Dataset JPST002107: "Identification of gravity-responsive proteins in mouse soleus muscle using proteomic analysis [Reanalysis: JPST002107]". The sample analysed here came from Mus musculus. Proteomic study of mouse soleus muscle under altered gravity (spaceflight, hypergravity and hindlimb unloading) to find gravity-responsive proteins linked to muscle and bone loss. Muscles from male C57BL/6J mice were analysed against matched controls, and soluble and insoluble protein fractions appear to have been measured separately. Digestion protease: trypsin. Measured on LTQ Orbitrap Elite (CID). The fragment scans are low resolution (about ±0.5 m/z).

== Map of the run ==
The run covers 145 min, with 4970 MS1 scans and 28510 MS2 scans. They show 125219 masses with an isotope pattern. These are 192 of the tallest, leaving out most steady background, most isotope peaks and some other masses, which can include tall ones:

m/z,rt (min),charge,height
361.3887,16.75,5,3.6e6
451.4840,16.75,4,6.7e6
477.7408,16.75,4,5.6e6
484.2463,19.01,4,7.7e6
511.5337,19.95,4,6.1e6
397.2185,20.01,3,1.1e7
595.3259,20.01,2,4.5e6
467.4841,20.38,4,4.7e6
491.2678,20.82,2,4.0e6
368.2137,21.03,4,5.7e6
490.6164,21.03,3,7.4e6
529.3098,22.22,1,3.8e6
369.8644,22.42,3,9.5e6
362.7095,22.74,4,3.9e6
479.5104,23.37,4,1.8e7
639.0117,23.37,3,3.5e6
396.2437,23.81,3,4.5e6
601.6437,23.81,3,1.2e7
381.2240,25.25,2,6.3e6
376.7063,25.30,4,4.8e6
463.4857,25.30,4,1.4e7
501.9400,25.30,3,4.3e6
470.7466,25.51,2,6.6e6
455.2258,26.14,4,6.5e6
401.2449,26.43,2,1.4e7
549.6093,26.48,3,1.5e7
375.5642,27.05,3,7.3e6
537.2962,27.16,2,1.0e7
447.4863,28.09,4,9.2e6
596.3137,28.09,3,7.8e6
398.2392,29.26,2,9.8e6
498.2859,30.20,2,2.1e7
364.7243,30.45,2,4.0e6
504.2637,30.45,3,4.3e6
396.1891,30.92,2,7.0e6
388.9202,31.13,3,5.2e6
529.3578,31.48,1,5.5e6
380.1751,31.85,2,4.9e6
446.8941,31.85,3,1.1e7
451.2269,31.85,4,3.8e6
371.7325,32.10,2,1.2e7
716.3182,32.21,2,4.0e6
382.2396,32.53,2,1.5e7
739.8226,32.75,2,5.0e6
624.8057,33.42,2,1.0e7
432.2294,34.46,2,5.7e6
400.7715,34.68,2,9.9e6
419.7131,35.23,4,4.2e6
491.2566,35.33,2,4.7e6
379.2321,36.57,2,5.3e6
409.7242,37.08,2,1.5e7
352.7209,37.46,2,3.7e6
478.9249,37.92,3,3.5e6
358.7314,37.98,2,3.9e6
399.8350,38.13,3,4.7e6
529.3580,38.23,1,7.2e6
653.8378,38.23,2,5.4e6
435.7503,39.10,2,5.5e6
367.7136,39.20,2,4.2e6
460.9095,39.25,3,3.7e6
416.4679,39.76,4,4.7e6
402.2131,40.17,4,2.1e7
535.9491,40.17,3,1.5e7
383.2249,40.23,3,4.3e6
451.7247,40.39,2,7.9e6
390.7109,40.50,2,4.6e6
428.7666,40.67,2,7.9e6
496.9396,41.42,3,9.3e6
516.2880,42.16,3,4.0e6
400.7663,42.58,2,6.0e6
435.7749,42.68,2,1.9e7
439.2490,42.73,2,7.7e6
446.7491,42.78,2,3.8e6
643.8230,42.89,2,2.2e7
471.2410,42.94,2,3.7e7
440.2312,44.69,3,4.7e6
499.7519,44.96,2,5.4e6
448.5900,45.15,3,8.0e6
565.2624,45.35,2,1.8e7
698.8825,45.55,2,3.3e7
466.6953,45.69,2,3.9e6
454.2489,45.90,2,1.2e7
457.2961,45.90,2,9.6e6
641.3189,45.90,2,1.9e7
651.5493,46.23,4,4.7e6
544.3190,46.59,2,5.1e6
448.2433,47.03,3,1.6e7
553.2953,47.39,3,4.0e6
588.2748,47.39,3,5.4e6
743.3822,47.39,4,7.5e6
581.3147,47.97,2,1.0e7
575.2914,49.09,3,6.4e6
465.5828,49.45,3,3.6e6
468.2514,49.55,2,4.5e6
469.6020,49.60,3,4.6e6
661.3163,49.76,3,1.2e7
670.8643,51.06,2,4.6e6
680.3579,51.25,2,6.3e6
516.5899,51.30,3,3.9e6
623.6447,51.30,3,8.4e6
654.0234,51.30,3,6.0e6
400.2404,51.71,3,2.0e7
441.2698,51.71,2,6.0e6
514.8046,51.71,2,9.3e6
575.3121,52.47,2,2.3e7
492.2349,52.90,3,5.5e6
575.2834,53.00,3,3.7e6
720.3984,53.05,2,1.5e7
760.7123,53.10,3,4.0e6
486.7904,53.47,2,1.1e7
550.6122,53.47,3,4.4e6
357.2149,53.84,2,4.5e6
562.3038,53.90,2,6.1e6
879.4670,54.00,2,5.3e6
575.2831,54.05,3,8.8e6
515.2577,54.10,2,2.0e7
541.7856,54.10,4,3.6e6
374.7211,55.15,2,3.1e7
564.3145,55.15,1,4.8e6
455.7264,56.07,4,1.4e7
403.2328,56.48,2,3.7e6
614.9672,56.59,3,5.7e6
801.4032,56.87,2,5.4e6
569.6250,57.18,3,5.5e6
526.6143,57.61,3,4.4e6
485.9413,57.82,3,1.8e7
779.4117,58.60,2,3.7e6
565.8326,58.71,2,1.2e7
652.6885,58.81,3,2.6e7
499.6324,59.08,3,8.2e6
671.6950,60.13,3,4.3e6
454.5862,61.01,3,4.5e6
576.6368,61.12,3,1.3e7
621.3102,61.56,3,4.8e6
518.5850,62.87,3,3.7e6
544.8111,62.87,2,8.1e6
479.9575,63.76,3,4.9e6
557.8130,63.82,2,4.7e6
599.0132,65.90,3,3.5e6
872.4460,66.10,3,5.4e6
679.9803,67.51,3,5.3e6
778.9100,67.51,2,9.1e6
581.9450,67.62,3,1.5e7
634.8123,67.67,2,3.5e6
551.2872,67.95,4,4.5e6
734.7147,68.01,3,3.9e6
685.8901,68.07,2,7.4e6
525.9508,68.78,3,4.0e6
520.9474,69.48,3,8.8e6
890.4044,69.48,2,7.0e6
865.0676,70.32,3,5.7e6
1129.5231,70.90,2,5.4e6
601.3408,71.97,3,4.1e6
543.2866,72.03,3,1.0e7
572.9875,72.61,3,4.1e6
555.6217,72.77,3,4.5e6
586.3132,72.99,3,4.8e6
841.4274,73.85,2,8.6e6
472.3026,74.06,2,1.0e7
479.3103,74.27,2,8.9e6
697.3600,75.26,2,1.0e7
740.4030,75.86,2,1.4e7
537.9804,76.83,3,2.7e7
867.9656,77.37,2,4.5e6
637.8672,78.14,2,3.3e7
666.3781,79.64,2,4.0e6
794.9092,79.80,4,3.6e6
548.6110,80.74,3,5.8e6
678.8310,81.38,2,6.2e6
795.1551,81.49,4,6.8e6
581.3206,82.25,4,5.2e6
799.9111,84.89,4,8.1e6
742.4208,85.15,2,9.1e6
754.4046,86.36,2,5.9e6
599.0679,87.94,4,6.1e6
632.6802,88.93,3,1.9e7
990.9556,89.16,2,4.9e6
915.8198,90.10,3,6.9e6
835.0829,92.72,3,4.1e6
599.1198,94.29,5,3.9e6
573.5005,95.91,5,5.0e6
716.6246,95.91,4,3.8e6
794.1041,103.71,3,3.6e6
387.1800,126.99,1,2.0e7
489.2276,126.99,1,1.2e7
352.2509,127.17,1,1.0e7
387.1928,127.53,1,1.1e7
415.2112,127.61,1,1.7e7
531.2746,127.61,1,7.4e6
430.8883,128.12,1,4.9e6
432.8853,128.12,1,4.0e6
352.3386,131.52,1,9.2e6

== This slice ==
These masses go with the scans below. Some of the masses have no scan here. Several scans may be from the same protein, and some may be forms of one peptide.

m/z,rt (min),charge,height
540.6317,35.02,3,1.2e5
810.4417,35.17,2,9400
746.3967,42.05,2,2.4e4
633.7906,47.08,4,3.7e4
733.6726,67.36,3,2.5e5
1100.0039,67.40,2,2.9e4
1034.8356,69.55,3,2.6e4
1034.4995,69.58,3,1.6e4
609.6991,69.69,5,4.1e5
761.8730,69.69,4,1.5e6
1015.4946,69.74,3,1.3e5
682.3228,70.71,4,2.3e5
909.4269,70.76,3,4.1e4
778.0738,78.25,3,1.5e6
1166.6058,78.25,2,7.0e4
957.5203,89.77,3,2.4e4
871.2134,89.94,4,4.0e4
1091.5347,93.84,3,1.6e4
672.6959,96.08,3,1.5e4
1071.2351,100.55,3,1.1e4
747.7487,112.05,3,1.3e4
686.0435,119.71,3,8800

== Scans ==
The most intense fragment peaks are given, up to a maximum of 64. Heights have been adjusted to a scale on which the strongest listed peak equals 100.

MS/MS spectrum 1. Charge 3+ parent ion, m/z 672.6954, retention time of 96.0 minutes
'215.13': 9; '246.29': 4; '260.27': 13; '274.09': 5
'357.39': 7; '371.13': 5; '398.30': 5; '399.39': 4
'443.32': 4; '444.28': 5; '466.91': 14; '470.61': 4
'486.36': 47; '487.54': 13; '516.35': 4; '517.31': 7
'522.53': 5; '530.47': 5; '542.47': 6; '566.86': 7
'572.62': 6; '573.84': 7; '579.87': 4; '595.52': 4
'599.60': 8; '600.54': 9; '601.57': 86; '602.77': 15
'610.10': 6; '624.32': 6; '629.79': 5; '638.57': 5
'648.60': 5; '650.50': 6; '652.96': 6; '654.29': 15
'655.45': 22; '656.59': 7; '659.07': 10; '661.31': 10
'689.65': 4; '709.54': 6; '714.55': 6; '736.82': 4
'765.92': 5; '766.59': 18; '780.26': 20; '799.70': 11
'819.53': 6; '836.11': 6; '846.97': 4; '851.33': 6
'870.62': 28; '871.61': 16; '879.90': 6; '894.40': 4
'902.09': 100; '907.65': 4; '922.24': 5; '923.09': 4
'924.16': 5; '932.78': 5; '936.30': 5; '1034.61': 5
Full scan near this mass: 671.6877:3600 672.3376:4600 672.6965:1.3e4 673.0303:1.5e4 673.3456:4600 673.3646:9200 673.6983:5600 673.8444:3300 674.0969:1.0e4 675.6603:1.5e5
Explained peaks:
- y2 +LK, 260.27
- y4 +PE, 486.36
- y7 +EAI, 799.70
- y8 +A, 870.62
- y11^2+ +K[Carbamidomethyl]MI, 650.50
- y15^3+, 601.57
- b2 +IT, 215.13
- b8^2+, 517.31
- b9^2+ +I, 573.84
- b12^2+ +AEA, 709.54
- b13^2+ +I, 765.92
- b10-H2O^2+, 600.54
- y4 M+1, 487.54
- y8 M+1, 871.61
Assignment: ITPFEEK[Carbamidomethyl]MIAEAIPELK (confidence 35%); else [Carbamidomethyl]-ITPFEEKMIAEAIPELK (confidence 20%); else ITPFEEKM[Carbamidomethyl]IAEAIPELK (confidence 10%)
Too few site-determining ions to place the modification firmly.
From: Malate dehydrogenase, mitochondrial (Mdh2, P08249), if the peptide is right

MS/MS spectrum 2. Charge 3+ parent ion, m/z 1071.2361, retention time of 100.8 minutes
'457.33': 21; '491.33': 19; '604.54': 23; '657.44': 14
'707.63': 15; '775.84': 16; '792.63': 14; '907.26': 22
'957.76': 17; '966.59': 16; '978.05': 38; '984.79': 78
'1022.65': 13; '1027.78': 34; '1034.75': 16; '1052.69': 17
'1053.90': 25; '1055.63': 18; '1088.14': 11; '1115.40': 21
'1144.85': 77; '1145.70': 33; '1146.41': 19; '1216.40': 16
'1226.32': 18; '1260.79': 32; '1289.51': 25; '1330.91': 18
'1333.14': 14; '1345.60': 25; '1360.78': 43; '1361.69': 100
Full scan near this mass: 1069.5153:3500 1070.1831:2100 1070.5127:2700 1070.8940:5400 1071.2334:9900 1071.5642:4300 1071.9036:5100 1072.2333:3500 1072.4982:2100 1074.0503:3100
Explained peaks:
- y4, 491.33
- y5 +L, 604.54
- y9, 984.79
- y10 +C[Carbamidomethyl], 1144.85
- b9, 957.76
- b27^2+, 1360.78
- y9-H2O, 966.59
- y26-H2O^2+, 1333.14
- y10 M+1, 1145.70
Assignment: ASLQELDLSSNKLGNAGIAALC[Carbamidomethyl]PGLLLPSC[Carbamidomethyl]K isolated at M+1 (confidence 30%); else ASLQELDLSSNKLGN[Deamidated]AGIAALC[Carbamidomethyl]PGLLLPSC[Carbamidomethyl]K (confidence 10%); else ASLQELDLSSN[Deamidated]KLGNAGIAALC[Carbamidomethyl]PGLLLPSC[Carbamidomethyl]K (confidence 10%)
From: Ribonuclease inhibitor (Rnh1, Q91VI7), if the peptide is right

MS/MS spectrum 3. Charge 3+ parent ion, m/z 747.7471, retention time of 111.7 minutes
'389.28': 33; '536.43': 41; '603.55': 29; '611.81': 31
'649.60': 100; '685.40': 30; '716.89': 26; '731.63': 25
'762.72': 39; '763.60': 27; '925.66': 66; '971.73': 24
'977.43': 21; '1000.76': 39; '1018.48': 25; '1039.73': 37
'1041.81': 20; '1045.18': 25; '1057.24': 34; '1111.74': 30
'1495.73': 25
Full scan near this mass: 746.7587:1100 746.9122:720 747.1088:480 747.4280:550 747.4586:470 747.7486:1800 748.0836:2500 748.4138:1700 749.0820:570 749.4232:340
Explained peaks:
- y3 +K[Carbamidomethyl]GK, 389.28
- y4 +F, 536.43
- y5 +L, 649.60
- y6 +I, 762.72
- y7 +Y, 925.66
- y8 +N, 1039.73
- y17^2+, 1000.76
- y18^2+ +L, 1057.24
- b9, 1018.48
- y10-H2O^2+, 603.55
- b13-H2O^2+, 731.63
Assignment: KLDQDTVFALANYILFK[Carbamidomethyl]GK (confidence 65%); else KLDQDTVFALANYILFKGK[Carbamidomethyl] (confidence 5%)
Too few site-determining ions to place the modification firmly.
From: Alpha-1-antitrypsin 1-4 (Serpina1d, Q00897) (or a close relative), if the peptide is right

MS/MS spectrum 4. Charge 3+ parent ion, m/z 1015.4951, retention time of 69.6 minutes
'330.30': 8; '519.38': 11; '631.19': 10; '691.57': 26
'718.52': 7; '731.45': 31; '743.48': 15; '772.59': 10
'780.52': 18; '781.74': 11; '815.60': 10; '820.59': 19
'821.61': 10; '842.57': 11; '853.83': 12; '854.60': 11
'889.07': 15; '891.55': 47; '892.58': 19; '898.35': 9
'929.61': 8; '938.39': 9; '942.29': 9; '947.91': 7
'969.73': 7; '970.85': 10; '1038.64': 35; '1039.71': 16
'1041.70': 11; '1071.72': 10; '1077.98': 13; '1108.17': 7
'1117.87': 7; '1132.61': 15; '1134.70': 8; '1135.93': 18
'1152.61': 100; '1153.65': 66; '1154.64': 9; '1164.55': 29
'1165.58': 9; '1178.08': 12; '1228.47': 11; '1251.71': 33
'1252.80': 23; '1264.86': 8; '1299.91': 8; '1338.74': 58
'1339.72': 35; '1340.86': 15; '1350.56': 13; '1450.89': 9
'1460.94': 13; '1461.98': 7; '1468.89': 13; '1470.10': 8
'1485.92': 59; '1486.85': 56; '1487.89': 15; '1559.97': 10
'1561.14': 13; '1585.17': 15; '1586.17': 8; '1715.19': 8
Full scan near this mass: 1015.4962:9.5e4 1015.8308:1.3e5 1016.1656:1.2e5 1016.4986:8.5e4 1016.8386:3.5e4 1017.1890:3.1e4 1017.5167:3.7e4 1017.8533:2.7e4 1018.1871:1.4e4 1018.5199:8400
Explained peaks:
- y6, 691.57
- y7 +E, 820.59
- y8 +A, 891.55
- y9 +F, 1038.64
- y10 +N, 1152.61
- y11 +V, 1251.71
- y12 +S, 1338.74
- y13 +F, 1485.92
- y13^2+, 743.48
- y20^2+, 1164.55
- y21^2+ +K, 1228.47
- b4, 519.38
- b6 +AK, 718.52
- b8 +NH, 969.73
- b9 +Y, 1132.61
- b10^2+ +Q, 631.19
- b13 +AEV, 1559.97
- b13^2+, 780.52
- b14^2+ +F, 853.83
- b18^2+, 1077.98
- b23^2+, 1350.56
- y10-H2O, 1134.70
- y7 M+1, 821.61
- y8 M+1, 892.58
- y9 M+1, 1039.71
- y10 M+1, 1153.65
- y11 M+1, 1252.80
- y12 M+1, 1339.72
- y13 M+1, 1486.85
- b13 M+1, 1561.14
Assignment: FLEEAKNHYQAEVFSVNFAESEEAKK (confidence 99%)
From: Alpha-1-antitrypsin 1-4 (Serpina1d, Q00897) (or a close relative)

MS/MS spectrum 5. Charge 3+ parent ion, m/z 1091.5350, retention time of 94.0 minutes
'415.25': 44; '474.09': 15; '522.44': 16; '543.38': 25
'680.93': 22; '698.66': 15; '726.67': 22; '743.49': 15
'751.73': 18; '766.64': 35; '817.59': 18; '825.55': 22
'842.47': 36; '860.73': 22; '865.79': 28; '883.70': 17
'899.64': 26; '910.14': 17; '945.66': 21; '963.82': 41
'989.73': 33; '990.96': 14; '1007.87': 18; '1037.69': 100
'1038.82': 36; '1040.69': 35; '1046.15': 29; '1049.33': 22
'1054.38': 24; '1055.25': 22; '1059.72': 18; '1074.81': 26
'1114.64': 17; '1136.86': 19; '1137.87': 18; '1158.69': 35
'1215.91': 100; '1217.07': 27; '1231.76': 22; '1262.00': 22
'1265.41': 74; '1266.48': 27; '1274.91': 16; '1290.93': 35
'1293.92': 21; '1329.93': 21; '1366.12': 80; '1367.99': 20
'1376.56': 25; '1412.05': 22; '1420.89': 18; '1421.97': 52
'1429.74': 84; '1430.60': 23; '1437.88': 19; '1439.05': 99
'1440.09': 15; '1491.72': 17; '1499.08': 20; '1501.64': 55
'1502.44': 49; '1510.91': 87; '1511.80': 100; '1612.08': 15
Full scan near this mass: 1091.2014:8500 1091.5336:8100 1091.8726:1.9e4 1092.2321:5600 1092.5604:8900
Explained peaks:
- y4, 522.44
- y6 +ND, 751.73
- y8 +VI, 963.82
- y11 +AKK, 1290.93
- y24^2+, 1366.12
- y25^2+ +Q, 1429.74
- b3 +NHY, 415.25
- b4 +Q, 543.38
- b6 +AE, 743.49
- b7 +V, 842.47
- b8 +F, 989.73
- b12, 1437.88
- b22^2+, 1262.00
- b24^2+ +ND, 1376.56
- y8-H2O, 945.66
- y9-NH3, 1074.81
- b7-NH3, 825.55
- b9-NH3, 1059.72
- b10-NH3, 1158.69
- b12-NH3 or y25-H2O^2+, 1420.89
Assignment: NHYQAEVFSVN[Deamidated]FAESEEAKKVINDFVEK (confidence 40%); else NHYQAEVFSVNFAESEEAKKVIN[Deamidated]DFVEK (confidence 35%)
Too few site-determining ions to place the modification firmly.
From: Alpha-1-antitrypsin 1-4 (Serpina1d, Q00897) (or a close relative), if the peptide is right

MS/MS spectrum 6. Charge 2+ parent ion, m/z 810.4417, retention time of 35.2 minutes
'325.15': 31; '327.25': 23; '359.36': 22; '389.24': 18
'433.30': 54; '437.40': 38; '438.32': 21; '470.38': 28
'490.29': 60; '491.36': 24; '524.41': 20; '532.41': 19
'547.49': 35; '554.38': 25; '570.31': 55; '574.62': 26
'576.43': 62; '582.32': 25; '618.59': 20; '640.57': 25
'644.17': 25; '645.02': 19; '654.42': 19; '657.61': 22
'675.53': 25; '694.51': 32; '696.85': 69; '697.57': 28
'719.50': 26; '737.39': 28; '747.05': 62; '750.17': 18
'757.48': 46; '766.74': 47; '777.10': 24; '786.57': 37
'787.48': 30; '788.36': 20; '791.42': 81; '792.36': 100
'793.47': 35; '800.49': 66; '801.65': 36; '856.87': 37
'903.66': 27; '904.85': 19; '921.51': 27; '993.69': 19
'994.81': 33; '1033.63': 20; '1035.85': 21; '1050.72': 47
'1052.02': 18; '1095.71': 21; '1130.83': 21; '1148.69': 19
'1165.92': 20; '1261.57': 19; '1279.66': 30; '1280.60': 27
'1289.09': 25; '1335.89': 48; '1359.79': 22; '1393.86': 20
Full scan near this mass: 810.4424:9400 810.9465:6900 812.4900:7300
Explained peaks:
- y4, 433.30
- y5 +G, 490.29
- y6 +K[Carbamidomethyl], 675.53
- y8 +VE, 903.66
- y9 +F, 1050.72
- y11 +ND, 1279.66
- y11^2+, 640.57
- y12^2+ +I, 696.85
- b5, 570.31
- b4-H2O, 437.40
- b13^2+ or y13-H2O^2+, 737.39
- y5 M+1, 491.36
- y8 M+1, 904.85
- y11 M+1, 1280.60
Assignment: KVINDFVEK[Carbamidomethyl]GTQGK (confidence 60%); else KVINDFVE[Carbamidomethyl]KGTQGK (confidence 10%)
Too few site-determining ions to place the modification firmly.
From: Alpha-1-antitrypsin 1-4 (Serpina1d, Q00897) (or a close relative), if the peptide is right

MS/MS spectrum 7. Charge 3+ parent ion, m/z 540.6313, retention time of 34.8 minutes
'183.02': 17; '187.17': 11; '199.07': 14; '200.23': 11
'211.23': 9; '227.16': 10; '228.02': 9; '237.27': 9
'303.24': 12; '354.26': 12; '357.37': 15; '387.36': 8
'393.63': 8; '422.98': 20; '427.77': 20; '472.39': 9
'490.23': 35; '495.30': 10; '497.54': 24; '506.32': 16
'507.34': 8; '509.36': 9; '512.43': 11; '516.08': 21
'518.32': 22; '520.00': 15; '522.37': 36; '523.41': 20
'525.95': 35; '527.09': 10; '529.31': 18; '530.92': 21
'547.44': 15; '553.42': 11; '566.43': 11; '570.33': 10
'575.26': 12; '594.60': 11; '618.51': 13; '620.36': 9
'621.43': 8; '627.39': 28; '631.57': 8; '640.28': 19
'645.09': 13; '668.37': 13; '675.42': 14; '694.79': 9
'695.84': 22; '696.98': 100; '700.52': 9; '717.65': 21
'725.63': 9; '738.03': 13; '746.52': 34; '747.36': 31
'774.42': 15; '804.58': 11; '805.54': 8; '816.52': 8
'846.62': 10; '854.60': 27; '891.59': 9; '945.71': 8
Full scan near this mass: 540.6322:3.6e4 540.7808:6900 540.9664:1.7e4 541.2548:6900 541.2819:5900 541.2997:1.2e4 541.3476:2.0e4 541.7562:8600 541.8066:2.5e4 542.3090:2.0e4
Explained peaks:
- y5, 490.23
- y6 +K[Carbamidomethyl], 675.42
- y7 +E, 804.58
- y9^2+ +FV, 525.95
- y11^2+ +ND, 640.28
- y12^2+ +I, 696.98
- y13^2+ +V, 746.52
- b5, 570.33
- b7 +FV, 816.52
- b10^2+ +EK[Carbamidomethyl]G, 594.60
- b11^2+ +T, 645.09
- y7-H2O^2+, 393.63
Assignment: KVINDFVEK[Carbamidomethyl]GTQGK (confidence 60%); else KVINDFVEKGTQGK[Carbamidomethyl] (confidence 5%)
Too few site-determining ions to place the modification firmly.
From: Alpha-1-antitrypsin 1-4 (Serpina1d, Q00897) (or a close relative), if the peptide is right

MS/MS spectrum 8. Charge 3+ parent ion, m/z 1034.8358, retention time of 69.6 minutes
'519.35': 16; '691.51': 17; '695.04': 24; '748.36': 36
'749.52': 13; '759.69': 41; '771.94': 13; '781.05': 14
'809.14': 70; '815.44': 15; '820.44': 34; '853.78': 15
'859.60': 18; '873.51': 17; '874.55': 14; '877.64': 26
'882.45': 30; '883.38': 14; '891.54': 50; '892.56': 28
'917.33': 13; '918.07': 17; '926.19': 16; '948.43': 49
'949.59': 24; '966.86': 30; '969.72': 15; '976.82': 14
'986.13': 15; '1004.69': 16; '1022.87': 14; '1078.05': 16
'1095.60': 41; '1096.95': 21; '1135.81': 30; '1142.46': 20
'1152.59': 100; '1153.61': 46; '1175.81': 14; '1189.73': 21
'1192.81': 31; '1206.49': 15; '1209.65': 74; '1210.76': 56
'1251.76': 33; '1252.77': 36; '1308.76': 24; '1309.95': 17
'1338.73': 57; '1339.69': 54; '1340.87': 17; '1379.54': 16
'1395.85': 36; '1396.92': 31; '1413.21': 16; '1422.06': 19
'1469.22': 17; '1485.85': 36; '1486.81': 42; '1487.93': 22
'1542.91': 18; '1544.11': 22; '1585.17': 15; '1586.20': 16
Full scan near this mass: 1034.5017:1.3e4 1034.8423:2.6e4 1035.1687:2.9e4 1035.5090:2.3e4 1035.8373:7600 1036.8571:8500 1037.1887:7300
Explained peaks: -
Assignment: not identified

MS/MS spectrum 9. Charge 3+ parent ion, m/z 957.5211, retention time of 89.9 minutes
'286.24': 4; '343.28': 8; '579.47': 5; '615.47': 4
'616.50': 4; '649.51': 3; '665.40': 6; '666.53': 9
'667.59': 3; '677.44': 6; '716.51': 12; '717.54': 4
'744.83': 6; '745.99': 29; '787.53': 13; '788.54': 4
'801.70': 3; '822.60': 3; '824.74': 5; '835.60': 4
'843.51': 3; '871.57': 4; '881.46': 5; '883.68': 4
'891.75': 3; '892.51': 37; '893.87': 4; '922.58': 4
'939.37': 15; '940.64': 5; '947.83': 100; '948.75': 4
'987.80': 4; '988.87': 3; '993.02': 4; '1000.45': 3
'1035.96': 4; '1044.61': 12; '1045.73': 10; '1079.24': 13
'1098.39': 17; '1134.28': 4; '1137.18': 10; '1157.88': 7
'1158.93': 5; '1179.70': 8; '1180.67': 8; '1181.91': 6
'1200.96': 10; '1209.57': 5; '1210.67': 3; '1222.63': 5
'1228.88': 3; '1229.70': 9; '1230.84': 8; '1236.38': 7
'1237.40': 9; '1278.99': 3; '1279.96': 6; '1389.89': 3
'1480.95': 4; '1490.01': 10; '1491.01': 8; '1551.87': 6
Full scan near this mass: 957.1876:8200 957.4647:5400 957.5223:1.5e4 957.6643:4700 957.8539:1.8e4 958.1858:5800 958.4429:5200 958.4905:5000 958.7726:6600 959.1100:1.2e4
Explained peaks:
- y4, 579.47
- y5 +H, 716.51
- y6 +A, 787.53
- y8 +SL, 987.80
- y9 +G, 1044.61
- y10 +L, 1157.88
- y13 +PIL, 1480.95
- y18^2+, 1000.45
- y19^2+ +A, 1035.96
- y20^2+ +S, 1079.24
- y22^2+ +QD, 1200.96
- y23^2+ +A, 1236.38
- b3 +DLG, 286.24
- b9, 871.57
- b14, 1389.89
- y5 M+1, 717.54
- y6 M+1, 788.54
- y9 M+1, 1045.73
- y10 M+1, 1158.93
Assignment: DLGLAQDSATSTKTPILLGSLAHQIYR isolated at M+1 (confidence 85%)
From: 3-hydroxyisobutyrate dehydrogenase, mitochondrial (Hibadh, Q99L13)

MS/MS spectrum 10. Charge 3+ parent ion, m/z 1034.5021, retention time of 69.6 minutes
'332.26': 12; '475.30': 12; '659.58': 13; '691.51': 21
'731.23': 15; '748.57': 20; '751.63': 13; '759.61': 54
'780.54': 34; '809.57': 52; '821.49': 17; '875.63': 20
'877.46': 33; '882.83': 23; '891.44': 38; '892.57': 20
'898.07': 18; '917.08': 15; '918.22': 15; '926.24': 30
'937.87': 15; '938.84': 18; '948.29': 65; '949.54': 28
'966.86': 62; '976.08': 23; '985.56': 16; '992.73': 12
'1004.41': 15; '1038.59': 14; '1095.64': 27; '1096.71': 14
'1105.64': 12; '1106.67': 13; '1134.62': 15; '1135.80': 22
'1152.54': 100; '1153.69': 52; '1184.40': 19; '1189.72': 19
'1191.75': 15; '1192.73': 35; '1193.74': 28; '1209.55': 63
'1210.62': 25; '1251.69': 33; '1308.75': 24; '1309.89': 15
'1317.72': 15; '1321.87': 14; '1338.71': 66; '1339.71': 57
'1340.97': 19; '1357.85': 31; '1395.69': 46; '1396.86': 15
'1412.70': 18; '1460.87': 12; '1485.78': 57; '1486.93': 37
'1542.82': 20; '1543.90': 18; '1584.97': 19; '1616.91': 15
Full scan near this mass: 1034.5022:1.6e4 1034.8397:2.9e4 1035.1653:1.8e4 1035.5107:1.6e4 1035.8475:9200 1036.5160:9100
Explained peaks:
- y4, 475.30
- y6 +SE, 691.51
- y8 +AE, 891.44
- y9 +F, 1038.59
- y10 +N, 1152.54
- y11 +V, 1251.69
- y12 +S, 1338.71
- y13 +F, 1485.78
- y14 +V, 1584.97
- b9, 1189.72
- b10 +Q, 1317.72
- b10^2+, 659.58
- b12^2+ +AE, 759.61
- b13 +V, 1616.91
- b14^2+ +F, 882.83
- b15^2+ +S, 926.24
- y10-H2O, 1134.62
- b15-H2O^2+, 917.08
- y8 M+1, 892.57
- y10 M+1, 1153.69
- y12 M+1, 1339.71
- y13 M+1, 1486.93
Assignment: [Carbamidomethyl]-FLEEAKNHYQAEVFSVNFAESEEAKK (confidence 20%); else FLEEAKNH[Carbamidomethyl]YQAEVFSVNFAESEEAKK (confidence 20%); else FLEEAK[Carbamidomethyl]NHYQAEVFSVNFAESEEAKK (confidence 10%)
Too few site-determining ions to place the modification firmly.
From: Alpha-1-antitrypsin 1-4 (Serpina1d, Q00897) (or a close relative), if the peptide is right

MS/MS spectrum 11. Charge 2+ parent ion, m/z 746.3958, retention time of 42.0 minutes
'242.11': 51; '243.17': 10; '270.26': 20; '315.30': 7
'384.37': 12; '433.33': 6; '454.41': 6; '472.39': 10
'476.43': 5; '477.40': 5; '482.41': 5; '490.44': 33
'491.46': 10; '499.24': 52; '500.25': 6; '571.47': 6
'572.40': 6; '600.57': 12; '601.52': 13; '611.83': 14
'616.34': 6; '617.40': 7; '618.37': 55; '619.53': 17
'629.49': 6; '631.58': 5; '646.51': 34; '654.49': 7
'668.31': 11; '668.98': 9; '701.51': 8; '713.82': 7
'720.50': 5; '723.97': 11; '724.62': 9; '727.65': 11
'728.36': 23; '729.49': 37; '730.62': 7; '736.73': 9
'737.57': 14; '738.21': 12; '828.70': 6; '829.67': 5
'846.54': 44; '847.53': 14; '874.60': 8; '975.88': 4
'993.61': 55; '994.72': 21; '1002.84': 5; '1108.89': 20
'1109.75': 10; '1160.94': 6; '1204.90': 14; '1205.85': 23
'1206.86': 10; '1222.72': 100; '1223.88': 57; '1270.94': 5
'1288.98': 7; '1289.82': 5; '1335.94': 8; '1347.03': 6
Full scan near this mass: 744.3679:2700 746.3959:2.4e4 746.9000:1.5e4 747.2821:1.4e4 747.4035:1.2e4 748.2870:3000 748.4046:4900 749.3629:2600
Explained peaks:
- y4, 433.33
- y5 +G, 490.44
- y6 +K, 618.37
- y8 +VE, 846.54
- y9 +F, 993.61
- y10 +D, 1108.89
- y11 +N, 1222.72
- y11^2+, 611.83
- y12 +I, 1335.94
- y12^2+, 668.31
- b2 +[Carbamidomethyl]-VI, 270.26
- b3 +N, 384.37
- b4 +D, 499.24
- b5 +F, 646.51
- b7 +VE, 874.60
- b8 +K, 1002.84
- b11 +GTQ, 1288.98
- y3-NH3, 315.30
- y5-H2O, 472.39
- y6-H2O, 600.57
- y6-NH3, 601.52
- y8-H2O, 828.70
- b4-NH3, 482.41
- b5-NH3, 629.49
- b6-H2O, 727.65
- b6-NH3, 728.36
- a2, 242.11
- p-H2O^2+, 737.57
- y5 M+1, 491.46
- b4 M+1, 500.25
- y6 M+1, 619.53
- y8 M+1, 847.53
- y9 M+1, 994.72
- y10 M+1, 1109.75
- y11 M+1, 1223.88
- b11 M+1, 1289.82
Assignment: [Carbamidomethyl]-VINDFVEKGTQGK (confidence 80%)
From: Alpha-1-antitrypsin 1-4 (Serpina1d, Q00897) (or a close relative), if the peptide is right

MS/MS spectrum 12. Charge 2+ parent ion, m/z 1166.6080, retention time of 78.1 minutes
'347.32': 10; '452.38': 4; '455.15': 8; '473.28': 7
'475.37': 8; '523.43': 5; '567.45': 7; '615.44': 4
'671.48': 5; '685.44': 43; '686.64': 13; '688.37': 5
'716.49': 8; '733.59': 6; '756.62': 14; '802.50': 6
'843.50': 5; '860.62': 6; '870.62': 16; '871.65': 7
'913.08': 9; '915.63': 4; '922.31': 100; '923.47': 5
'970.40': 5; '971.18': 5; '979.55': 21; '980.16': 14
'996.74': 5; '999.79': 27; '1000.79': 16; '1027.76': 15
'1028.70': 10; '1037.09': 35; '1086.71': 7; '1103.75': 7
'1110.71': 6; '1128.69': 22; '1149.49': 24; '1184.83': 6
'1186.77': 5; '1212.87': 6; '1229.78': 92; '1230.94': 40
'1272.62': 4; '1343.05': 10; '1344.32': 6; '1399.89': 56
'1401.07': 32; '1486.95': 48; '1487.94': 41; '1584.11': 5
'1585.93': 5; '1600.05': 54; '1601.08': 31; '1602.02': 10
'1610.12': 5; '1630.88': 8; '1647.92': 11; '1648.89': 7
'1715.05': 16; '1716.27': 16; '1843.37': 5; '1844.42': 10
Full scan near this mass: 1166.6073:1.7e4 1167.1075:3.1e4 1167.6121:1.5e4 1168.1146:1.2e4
Explained peaks:
- y4, 475.37
- y6 +PL, 685.44
- y7 +A, 756.62
- y8 +N, 870.62
- y9 +E, 999.79
- y10 +E, 1128.69
- y11 +T, 1229.78
- y11^2+, 615.44
- y12 +I, 1343.05
- y13 +G, 1399.89
- y14 +S, 1486.95
- y15 +L, 1600.05
- y16 +D, 1715.05
- y18^2+ +GA, 922.31
- y19^2+ +N[Deamidated], 979.55
- b7, 733.59
- b11, 1103.75
- b16, 1647.92
- y10-H2O, 1110.71
- y11-NH3, 1212.87
- y18-H2O^2+, 913.08
- y20-H2O^2+, 1027.76
- b4-NH3, 473.28
- b7-NH3, 716.49
- b9-H2O, 915.63
- b11-NH3, 1086.71
- b12-H2O, 1186.77
- b16-NH3, 1630.88
- y3 or a3, 347.32
- y6 M+1, 686.64
- y8 M+1, 871.65
- y9 M+1, 1000.79
- y11 M+1, 1230.94
- y13 M+1, 1401.07
- y14 M+1, 1487.94
- y15 M+1, 1601.08
- b16 M+1, 1648.89
Assignment: IFNN[Deamidated]GADLSGITEENAPLKLSK (confidence 98%)
From: Alpha-1-antitrypsin 1-4 (Serpina1d, Q00897) (or a close relative)

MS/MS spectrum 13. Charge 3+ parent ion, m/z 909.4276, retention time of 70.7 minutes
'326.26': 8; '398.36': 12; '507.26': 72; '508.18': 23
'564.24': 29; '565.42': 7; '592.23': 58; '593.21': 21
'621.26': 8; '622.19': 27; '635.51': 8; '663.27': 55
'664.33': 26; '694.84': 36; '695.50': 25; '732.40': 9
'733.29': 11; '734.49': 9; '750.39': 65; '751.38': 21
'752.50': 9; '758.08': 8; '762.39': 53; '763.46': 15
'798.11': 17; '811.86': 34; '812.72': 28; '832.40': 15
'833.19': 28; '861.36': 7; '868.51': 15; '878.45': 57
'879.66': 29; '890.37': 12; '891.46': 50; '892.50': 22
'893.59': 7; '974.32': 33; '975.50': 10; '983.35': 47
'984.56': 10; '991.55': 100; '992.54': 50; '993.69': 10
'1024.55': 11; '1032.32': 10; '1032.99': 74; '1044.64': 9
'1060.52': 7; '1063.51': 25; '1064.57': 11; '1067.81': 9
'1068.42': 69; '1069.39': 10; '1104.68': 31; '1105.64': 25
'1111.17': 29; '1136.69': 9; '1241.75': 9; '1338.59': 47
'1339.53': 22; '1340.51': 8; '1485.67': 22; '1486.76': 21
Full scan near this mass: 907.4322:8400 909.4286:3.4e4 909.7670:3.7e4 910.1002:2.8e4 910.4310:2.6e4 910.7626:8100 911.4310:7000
Explained peaks:
- y4, 507.26
- y5 +D, 622.19
- y6 +Q, 750.39
- y7 +K, 878.45
- y8 +L, 991.55
- y9 +I, 1104.68
- y10 +H, 1241.75
- y10^2+, 621.26
- y11^2+ +F, 694.84
- y13^2+ +C[Carbamidomethyl]D, 832.40
- y14^2+ +D, 890.37
- y16^2+ +EG, 983.35
- y17^2+ +V, 1032.32
- y18^2+ +A, 1068.42
- y19^2+ +H, 1136.69
- y19^3+, 758.08
- b3 +[Gln->pyro-Glu]-QLT, 326.26
- b5 +EH, 592.23
- b6 +A, 663.27
- b7 +V, 762.39
- b8 +E, 891.46
- b10 +GD, 1063.51
- b12 +C[Carbamidomethyl]D, 1338.59
- b13 +F, 1485.67
- b14^2+ +H, 811.86
- b15^2+ +I, 868.51
- y6-H2O, 732.40
- y6-NH3, 733.29
- y7-NH3, 861.36
- y4 M+1, 508.18
- b5 M+1, 593.21
- b6 M+1, 664.33
- y6 M+1, 751.38
- b7 M+1, 763.46
- b8 M+1, 892.50
- y8 M+1, 992.54
- b10 M+1, 1064.57
- y9 M+1, 1105.64
- b12 M+1, 1339.53
- b13 M+1, 1486.76
Assignment: [Gln->pyro-Glu]-QLTEHAVEGDC[Carbamidomethyl]DFHILKQDGQFR (confidence 99%)
From: Alpha-2-HS-glycoprotein (Ahsg, P29699)

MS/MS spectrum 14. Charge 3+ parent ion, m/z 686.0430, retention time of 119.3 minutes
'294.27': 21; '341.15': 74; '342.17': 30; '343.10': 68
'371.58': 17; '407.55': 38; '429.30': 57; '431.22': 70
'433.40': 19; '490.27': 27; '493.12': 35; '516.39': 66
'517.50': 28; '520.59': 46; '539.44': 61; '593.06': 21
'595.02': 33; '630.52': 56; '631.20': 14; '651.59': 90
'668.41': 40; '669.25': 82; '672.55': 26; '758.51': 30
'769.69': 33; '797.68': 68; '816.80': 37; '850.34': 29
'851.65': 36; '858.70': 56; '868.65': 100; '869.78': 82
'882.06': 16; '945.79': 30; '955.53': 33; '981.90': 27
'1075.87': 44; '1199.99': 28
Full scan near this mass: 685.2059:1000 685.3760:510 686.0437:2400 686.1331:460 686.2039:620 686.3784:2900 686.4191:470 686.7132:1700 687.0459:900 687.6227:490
Explained peaks:
- y2 +FK, 294.27
- y3 +L, 407.55
- y4 +I, 520.59
- y6 +NY, 797.68
- y7 +A, 868.65
- y8 +L, 981.90
- y10 +FA, 1199.99
- b9, 1075.87
- b10^2+ +L, 595.02
- b11^2+ +A, 630.52
- b15^2+, 882.06
- b16^2+ +F, 955.53
- b14-H2O^2+, 816.80
Assignment: [Carbamidomethyl]-KLDQDTVFALANYILFK (confidence 50%); else K[Carbamidomethyl]LDQDTVFALANYILFK (confidence 15%); else KLD[Carbamidomethyl]QDTVFALANYILFK (confidence 5%)
Too few site-determining ions to place the modification firmly.
From: Alpha-1-antitrypsin 1-4 (Serpina1d, Q00897) (or a close relative), if the peptide is right

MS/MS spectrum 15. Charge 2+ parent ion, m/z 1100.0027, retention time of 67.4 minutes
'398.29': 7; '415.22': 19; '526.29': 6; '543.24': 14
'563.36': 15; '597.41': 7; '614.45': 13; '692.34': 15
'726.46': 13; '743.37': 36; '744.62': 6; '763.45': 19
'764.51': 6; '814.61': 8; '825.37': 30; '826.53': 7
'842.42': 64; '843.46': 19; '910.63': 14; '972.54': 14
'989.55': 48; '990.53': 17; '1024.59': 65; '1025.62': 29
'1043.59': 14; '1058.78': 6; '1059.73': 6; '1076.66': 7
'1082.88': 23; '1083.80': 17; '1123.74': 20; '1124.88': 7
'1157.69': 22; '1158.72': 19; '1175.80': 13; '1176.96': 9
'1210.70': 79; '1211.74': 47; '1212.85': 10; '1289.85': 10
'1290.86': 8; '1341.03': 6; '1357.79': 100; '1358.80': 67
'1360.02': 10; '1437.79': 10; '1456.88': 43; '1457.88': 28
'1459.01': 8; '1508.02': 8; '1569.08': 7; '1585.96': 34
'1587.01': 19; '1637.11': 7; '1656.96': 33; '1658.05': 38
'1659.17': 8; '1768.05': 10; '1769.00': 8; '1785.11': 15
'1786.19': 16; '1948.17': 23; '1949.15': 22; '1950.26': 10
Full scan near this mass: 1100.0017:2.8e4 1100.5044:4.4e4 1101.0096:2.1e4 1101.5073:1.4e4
Explained peaks:
- y5, 563.36
- y6 +E, 692.34
- y7 +A, 763.45
- y8 +F, 910.63
- y9 +N, 1024.59
- y10 +V, 1123.74
- y11 +S, 1210.70
- y12 +F, 1357.79
- y13 +V, 1456.88
- y14 +E, 1585.96
- y15 +A, 1656.96
- y16 +Q, 1785.11
- y17 +Y, 1948.17
- b3 +NHY, 415.22
- b4 +Q, 543.24
- b5 +A, 614.45
- b6 +E, 743.37
- b7 +V, 842.42
- b8 +F, 989.55
- b9 +S, 1076.66
- b10 +V, 1175.80
- b11 +N, 1289.85
- b13 +FA, 1508.02
- b14 +E, 1637.11
- y14-NH3, 1569.08
- y16-NH3, 1768.05
- b3-NH3, 398.29
- b4-NH3, 526.29
- b5-NH3, 597.41
- b6-NH3, 726.46
- b7-NH3, 825.37
- b8-NH3, 972.54
- b9-H2O, 1058.78
- b9-NH3, 1059.73
- b10-H2O, 1157.69
- a7, 814.61
- y7 M+1, 764.51
- b7-NH3 M+1, 826.53
- b7 M+1, 843.46
- b8 M+1, 990.53
- y9 M+1, 1025.62
- y10 M+1, 1124.88
- b10 M+1, 1176.96
- y11 M+1, 1211.74
- b11 M+1, 1290.86
- y12 M+1, 1358.80
- y13 M+1, 1457.88
- y14 M+1, 1587.01
- y15 M+1, 1658.05
- y16-NH3 M+1, 1769.00
- y16 M+1, 1786.19
- y17 M+1, 1949.15
Assignment: NHYQAEVFSVNFAESEEAK (confidence 99%)
From: Alpha-1-antitrypsin 1-4 (Serpina1d, Q00897) (or a close relative)

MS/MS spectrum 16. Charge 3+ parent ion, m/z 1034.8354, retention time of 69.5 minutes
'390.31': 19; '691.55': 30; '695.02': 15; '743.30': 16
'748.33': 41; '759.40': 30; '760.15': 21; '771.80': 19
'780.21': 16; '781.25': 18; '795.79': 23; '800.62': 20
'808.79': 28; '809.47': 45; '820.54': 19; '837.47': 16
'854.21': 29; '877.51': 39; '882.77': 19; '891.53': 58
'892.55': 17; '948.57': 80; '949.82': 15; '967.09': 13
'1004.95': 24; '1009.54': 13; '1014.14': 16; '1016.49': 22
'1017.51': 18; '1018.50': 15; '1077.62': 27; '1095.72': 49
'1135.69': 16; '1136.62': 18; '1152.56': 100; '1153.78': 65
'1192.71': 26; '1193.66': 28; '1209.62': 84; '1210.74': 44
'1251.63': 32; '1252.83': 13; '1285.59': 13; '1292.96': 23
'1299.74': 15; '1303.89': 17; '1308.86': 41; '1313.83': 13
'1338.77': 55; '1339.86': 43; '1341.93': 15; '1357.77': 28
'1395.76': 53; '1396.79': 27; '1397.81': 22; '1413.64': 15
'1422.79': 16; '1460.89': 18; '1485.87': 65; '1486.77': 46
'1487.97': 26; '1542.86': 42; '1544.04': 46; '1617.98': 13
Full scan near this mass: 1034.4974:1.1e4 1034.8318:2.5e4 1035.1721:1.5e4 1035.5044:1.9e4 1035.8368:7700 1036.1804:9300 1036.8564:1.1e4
Explained peaks:
- y6, 691.55
- y7 +E, 820.54
- y8 +A, 891.53
- y10 +NF, 1152.56
- y11 +V, 1251.63
- y12 +S, 1338.77
- y13 +F, 1485.87
- y13^2+, 743.30
- y22^2+, 1292.96
- b3 +FLE, 390.31
- b13, 1617.98
- b13^2+, 809.47
- y10-NH3, 1135.69
- b6-NH3, 759.40
- b8-H2O, 1009.54
- b13-H2O^2+, 800.62
- b16-H2O^2+, 967.09
- y8 M+1, 892.55
- y11 M+1, 1252.83
- y12 M+1, 1339.86
- y13 M+1, 1486.77
Assignment: FLEEAK[Carboxymethyl]NHYQAEVFSVNFAESEEAKK (confidence 35%)
From: Alpha-1-antitrypsin 1-4 (Serpina1d, Q00897) (or a close relative), if the peptide is right

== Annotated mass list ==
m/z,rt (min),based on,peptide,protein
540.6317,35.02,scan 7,KVINDFVEK[Carbamidomethyl]GTQGK (uncertain),"Serpina1d (or a close relative), if the peptide is right"
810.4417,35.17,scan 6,KVINDFVEK[Carbamidomethyl]GTQGK (uncertain),"Serpina1d (or a close relative), if the peptide is right"
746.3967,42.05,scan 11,[Carbamidomethyl]-VINDFVEKGTQGK (uncertain),"Serpina1d (or a close relative), if the peptide is right"
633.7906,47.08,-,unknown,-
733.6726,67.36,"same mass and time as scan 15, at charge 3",NHYQAEVFSVNFAESEEAK,Serpina1d (or a close relative)
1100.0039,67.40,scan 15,NHYQAEVFSVNFAESEEAK,Serpina1d (or a close relative)
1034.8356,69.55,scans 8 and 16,FLEEAK[Carboxymethyl]NHYQAEVFSVNFAESEEAKK (only a guess),"Serpina1d (or a close relative), if the peptide is right"
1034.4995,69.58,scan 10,[Carbamidomethyl]-FLEEAKNHYQAEVFSVNFAESEEAKK (only a guess),"Serpina1d (or a close relative), if the peptide is right"
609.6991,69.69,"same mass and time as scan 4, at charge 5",FLEEAKNHYQAEVFSVNFAESEEAKK,Serpina1d (or a close relative)
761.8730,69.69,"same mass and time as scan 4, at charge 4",FLEEAKNHYQAEVFSVNFAESEEAKK,Serpina1d (or a close relative)
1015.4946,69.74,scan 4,FLEEAKNHYQAEVFSVNFAESEEAKK,Serpina1d (or a close relative)
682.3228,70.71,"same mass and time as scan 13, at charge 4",[Gln->pyro-Glu]-QLTEHAVEGDC[Carbamidomethyl]DFHILKQDGQFR,Ahsg
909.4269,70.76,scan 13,[Gln->pyro-Glu]-QLTEHAVEGDC[Carbamidomethyl]DFHILKQDGQFR,Ahsg
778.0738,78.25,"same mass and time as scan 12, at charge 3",IFNN[Deamidated]GADLSGITEENAPLKLSK,Serpina1d (or a close relative)
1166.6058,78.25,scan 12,IFNN[Deamidated]GADLSGITEENAPLKLSK,Serpina1d (or a close relative)
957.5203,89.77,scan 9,DLGLAQDSATSTKTPILLGSLAHQIYR isolated at M+1,Hibadh
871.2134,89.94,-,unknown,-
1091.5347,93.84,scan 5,NHYQAEVFSVN[Deamidated]FAESEEAKKVINDFVEK (only a guess),"Serpina1d (or a close relative), if the peptide is right"
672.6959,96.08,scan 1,ITPFEEK[Carbamidomethyl]MIAEAIPELK (only a guess),"Mdh2, if the peptide is right"
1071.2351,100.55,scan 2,ASLQELDLSSNKLGNAGIAALC[Carbamidomethyl]PGLLLPSC[Carbamidomethyl]K isolated at M+1 (only a guess),"Rnh1, if the peptide is right"
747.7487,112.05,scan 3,KLDQDTVFALANYILFK[Carbamidomethyl]GK (uncertain),"Serpina1d (or a close relative), if the peptide is right"
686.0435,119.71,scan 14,[Carbamidomethyl]-KLDQDTVFALANYILFK (uncertain),"Serpina1d (or a close relative), if the peptide is right"

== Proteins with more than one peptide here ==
- Scans 4, 12 and 15: 3 peptides of Alpha-1-antitrypsin 1-4 (Serpina1d, Q00897). These scans cover residues 148-173 and 329-350 of its 413 residues. Each could also come from a close relative. Scans 3, 5, 6, 7, 10, 11, 14 and 16 may belong here too.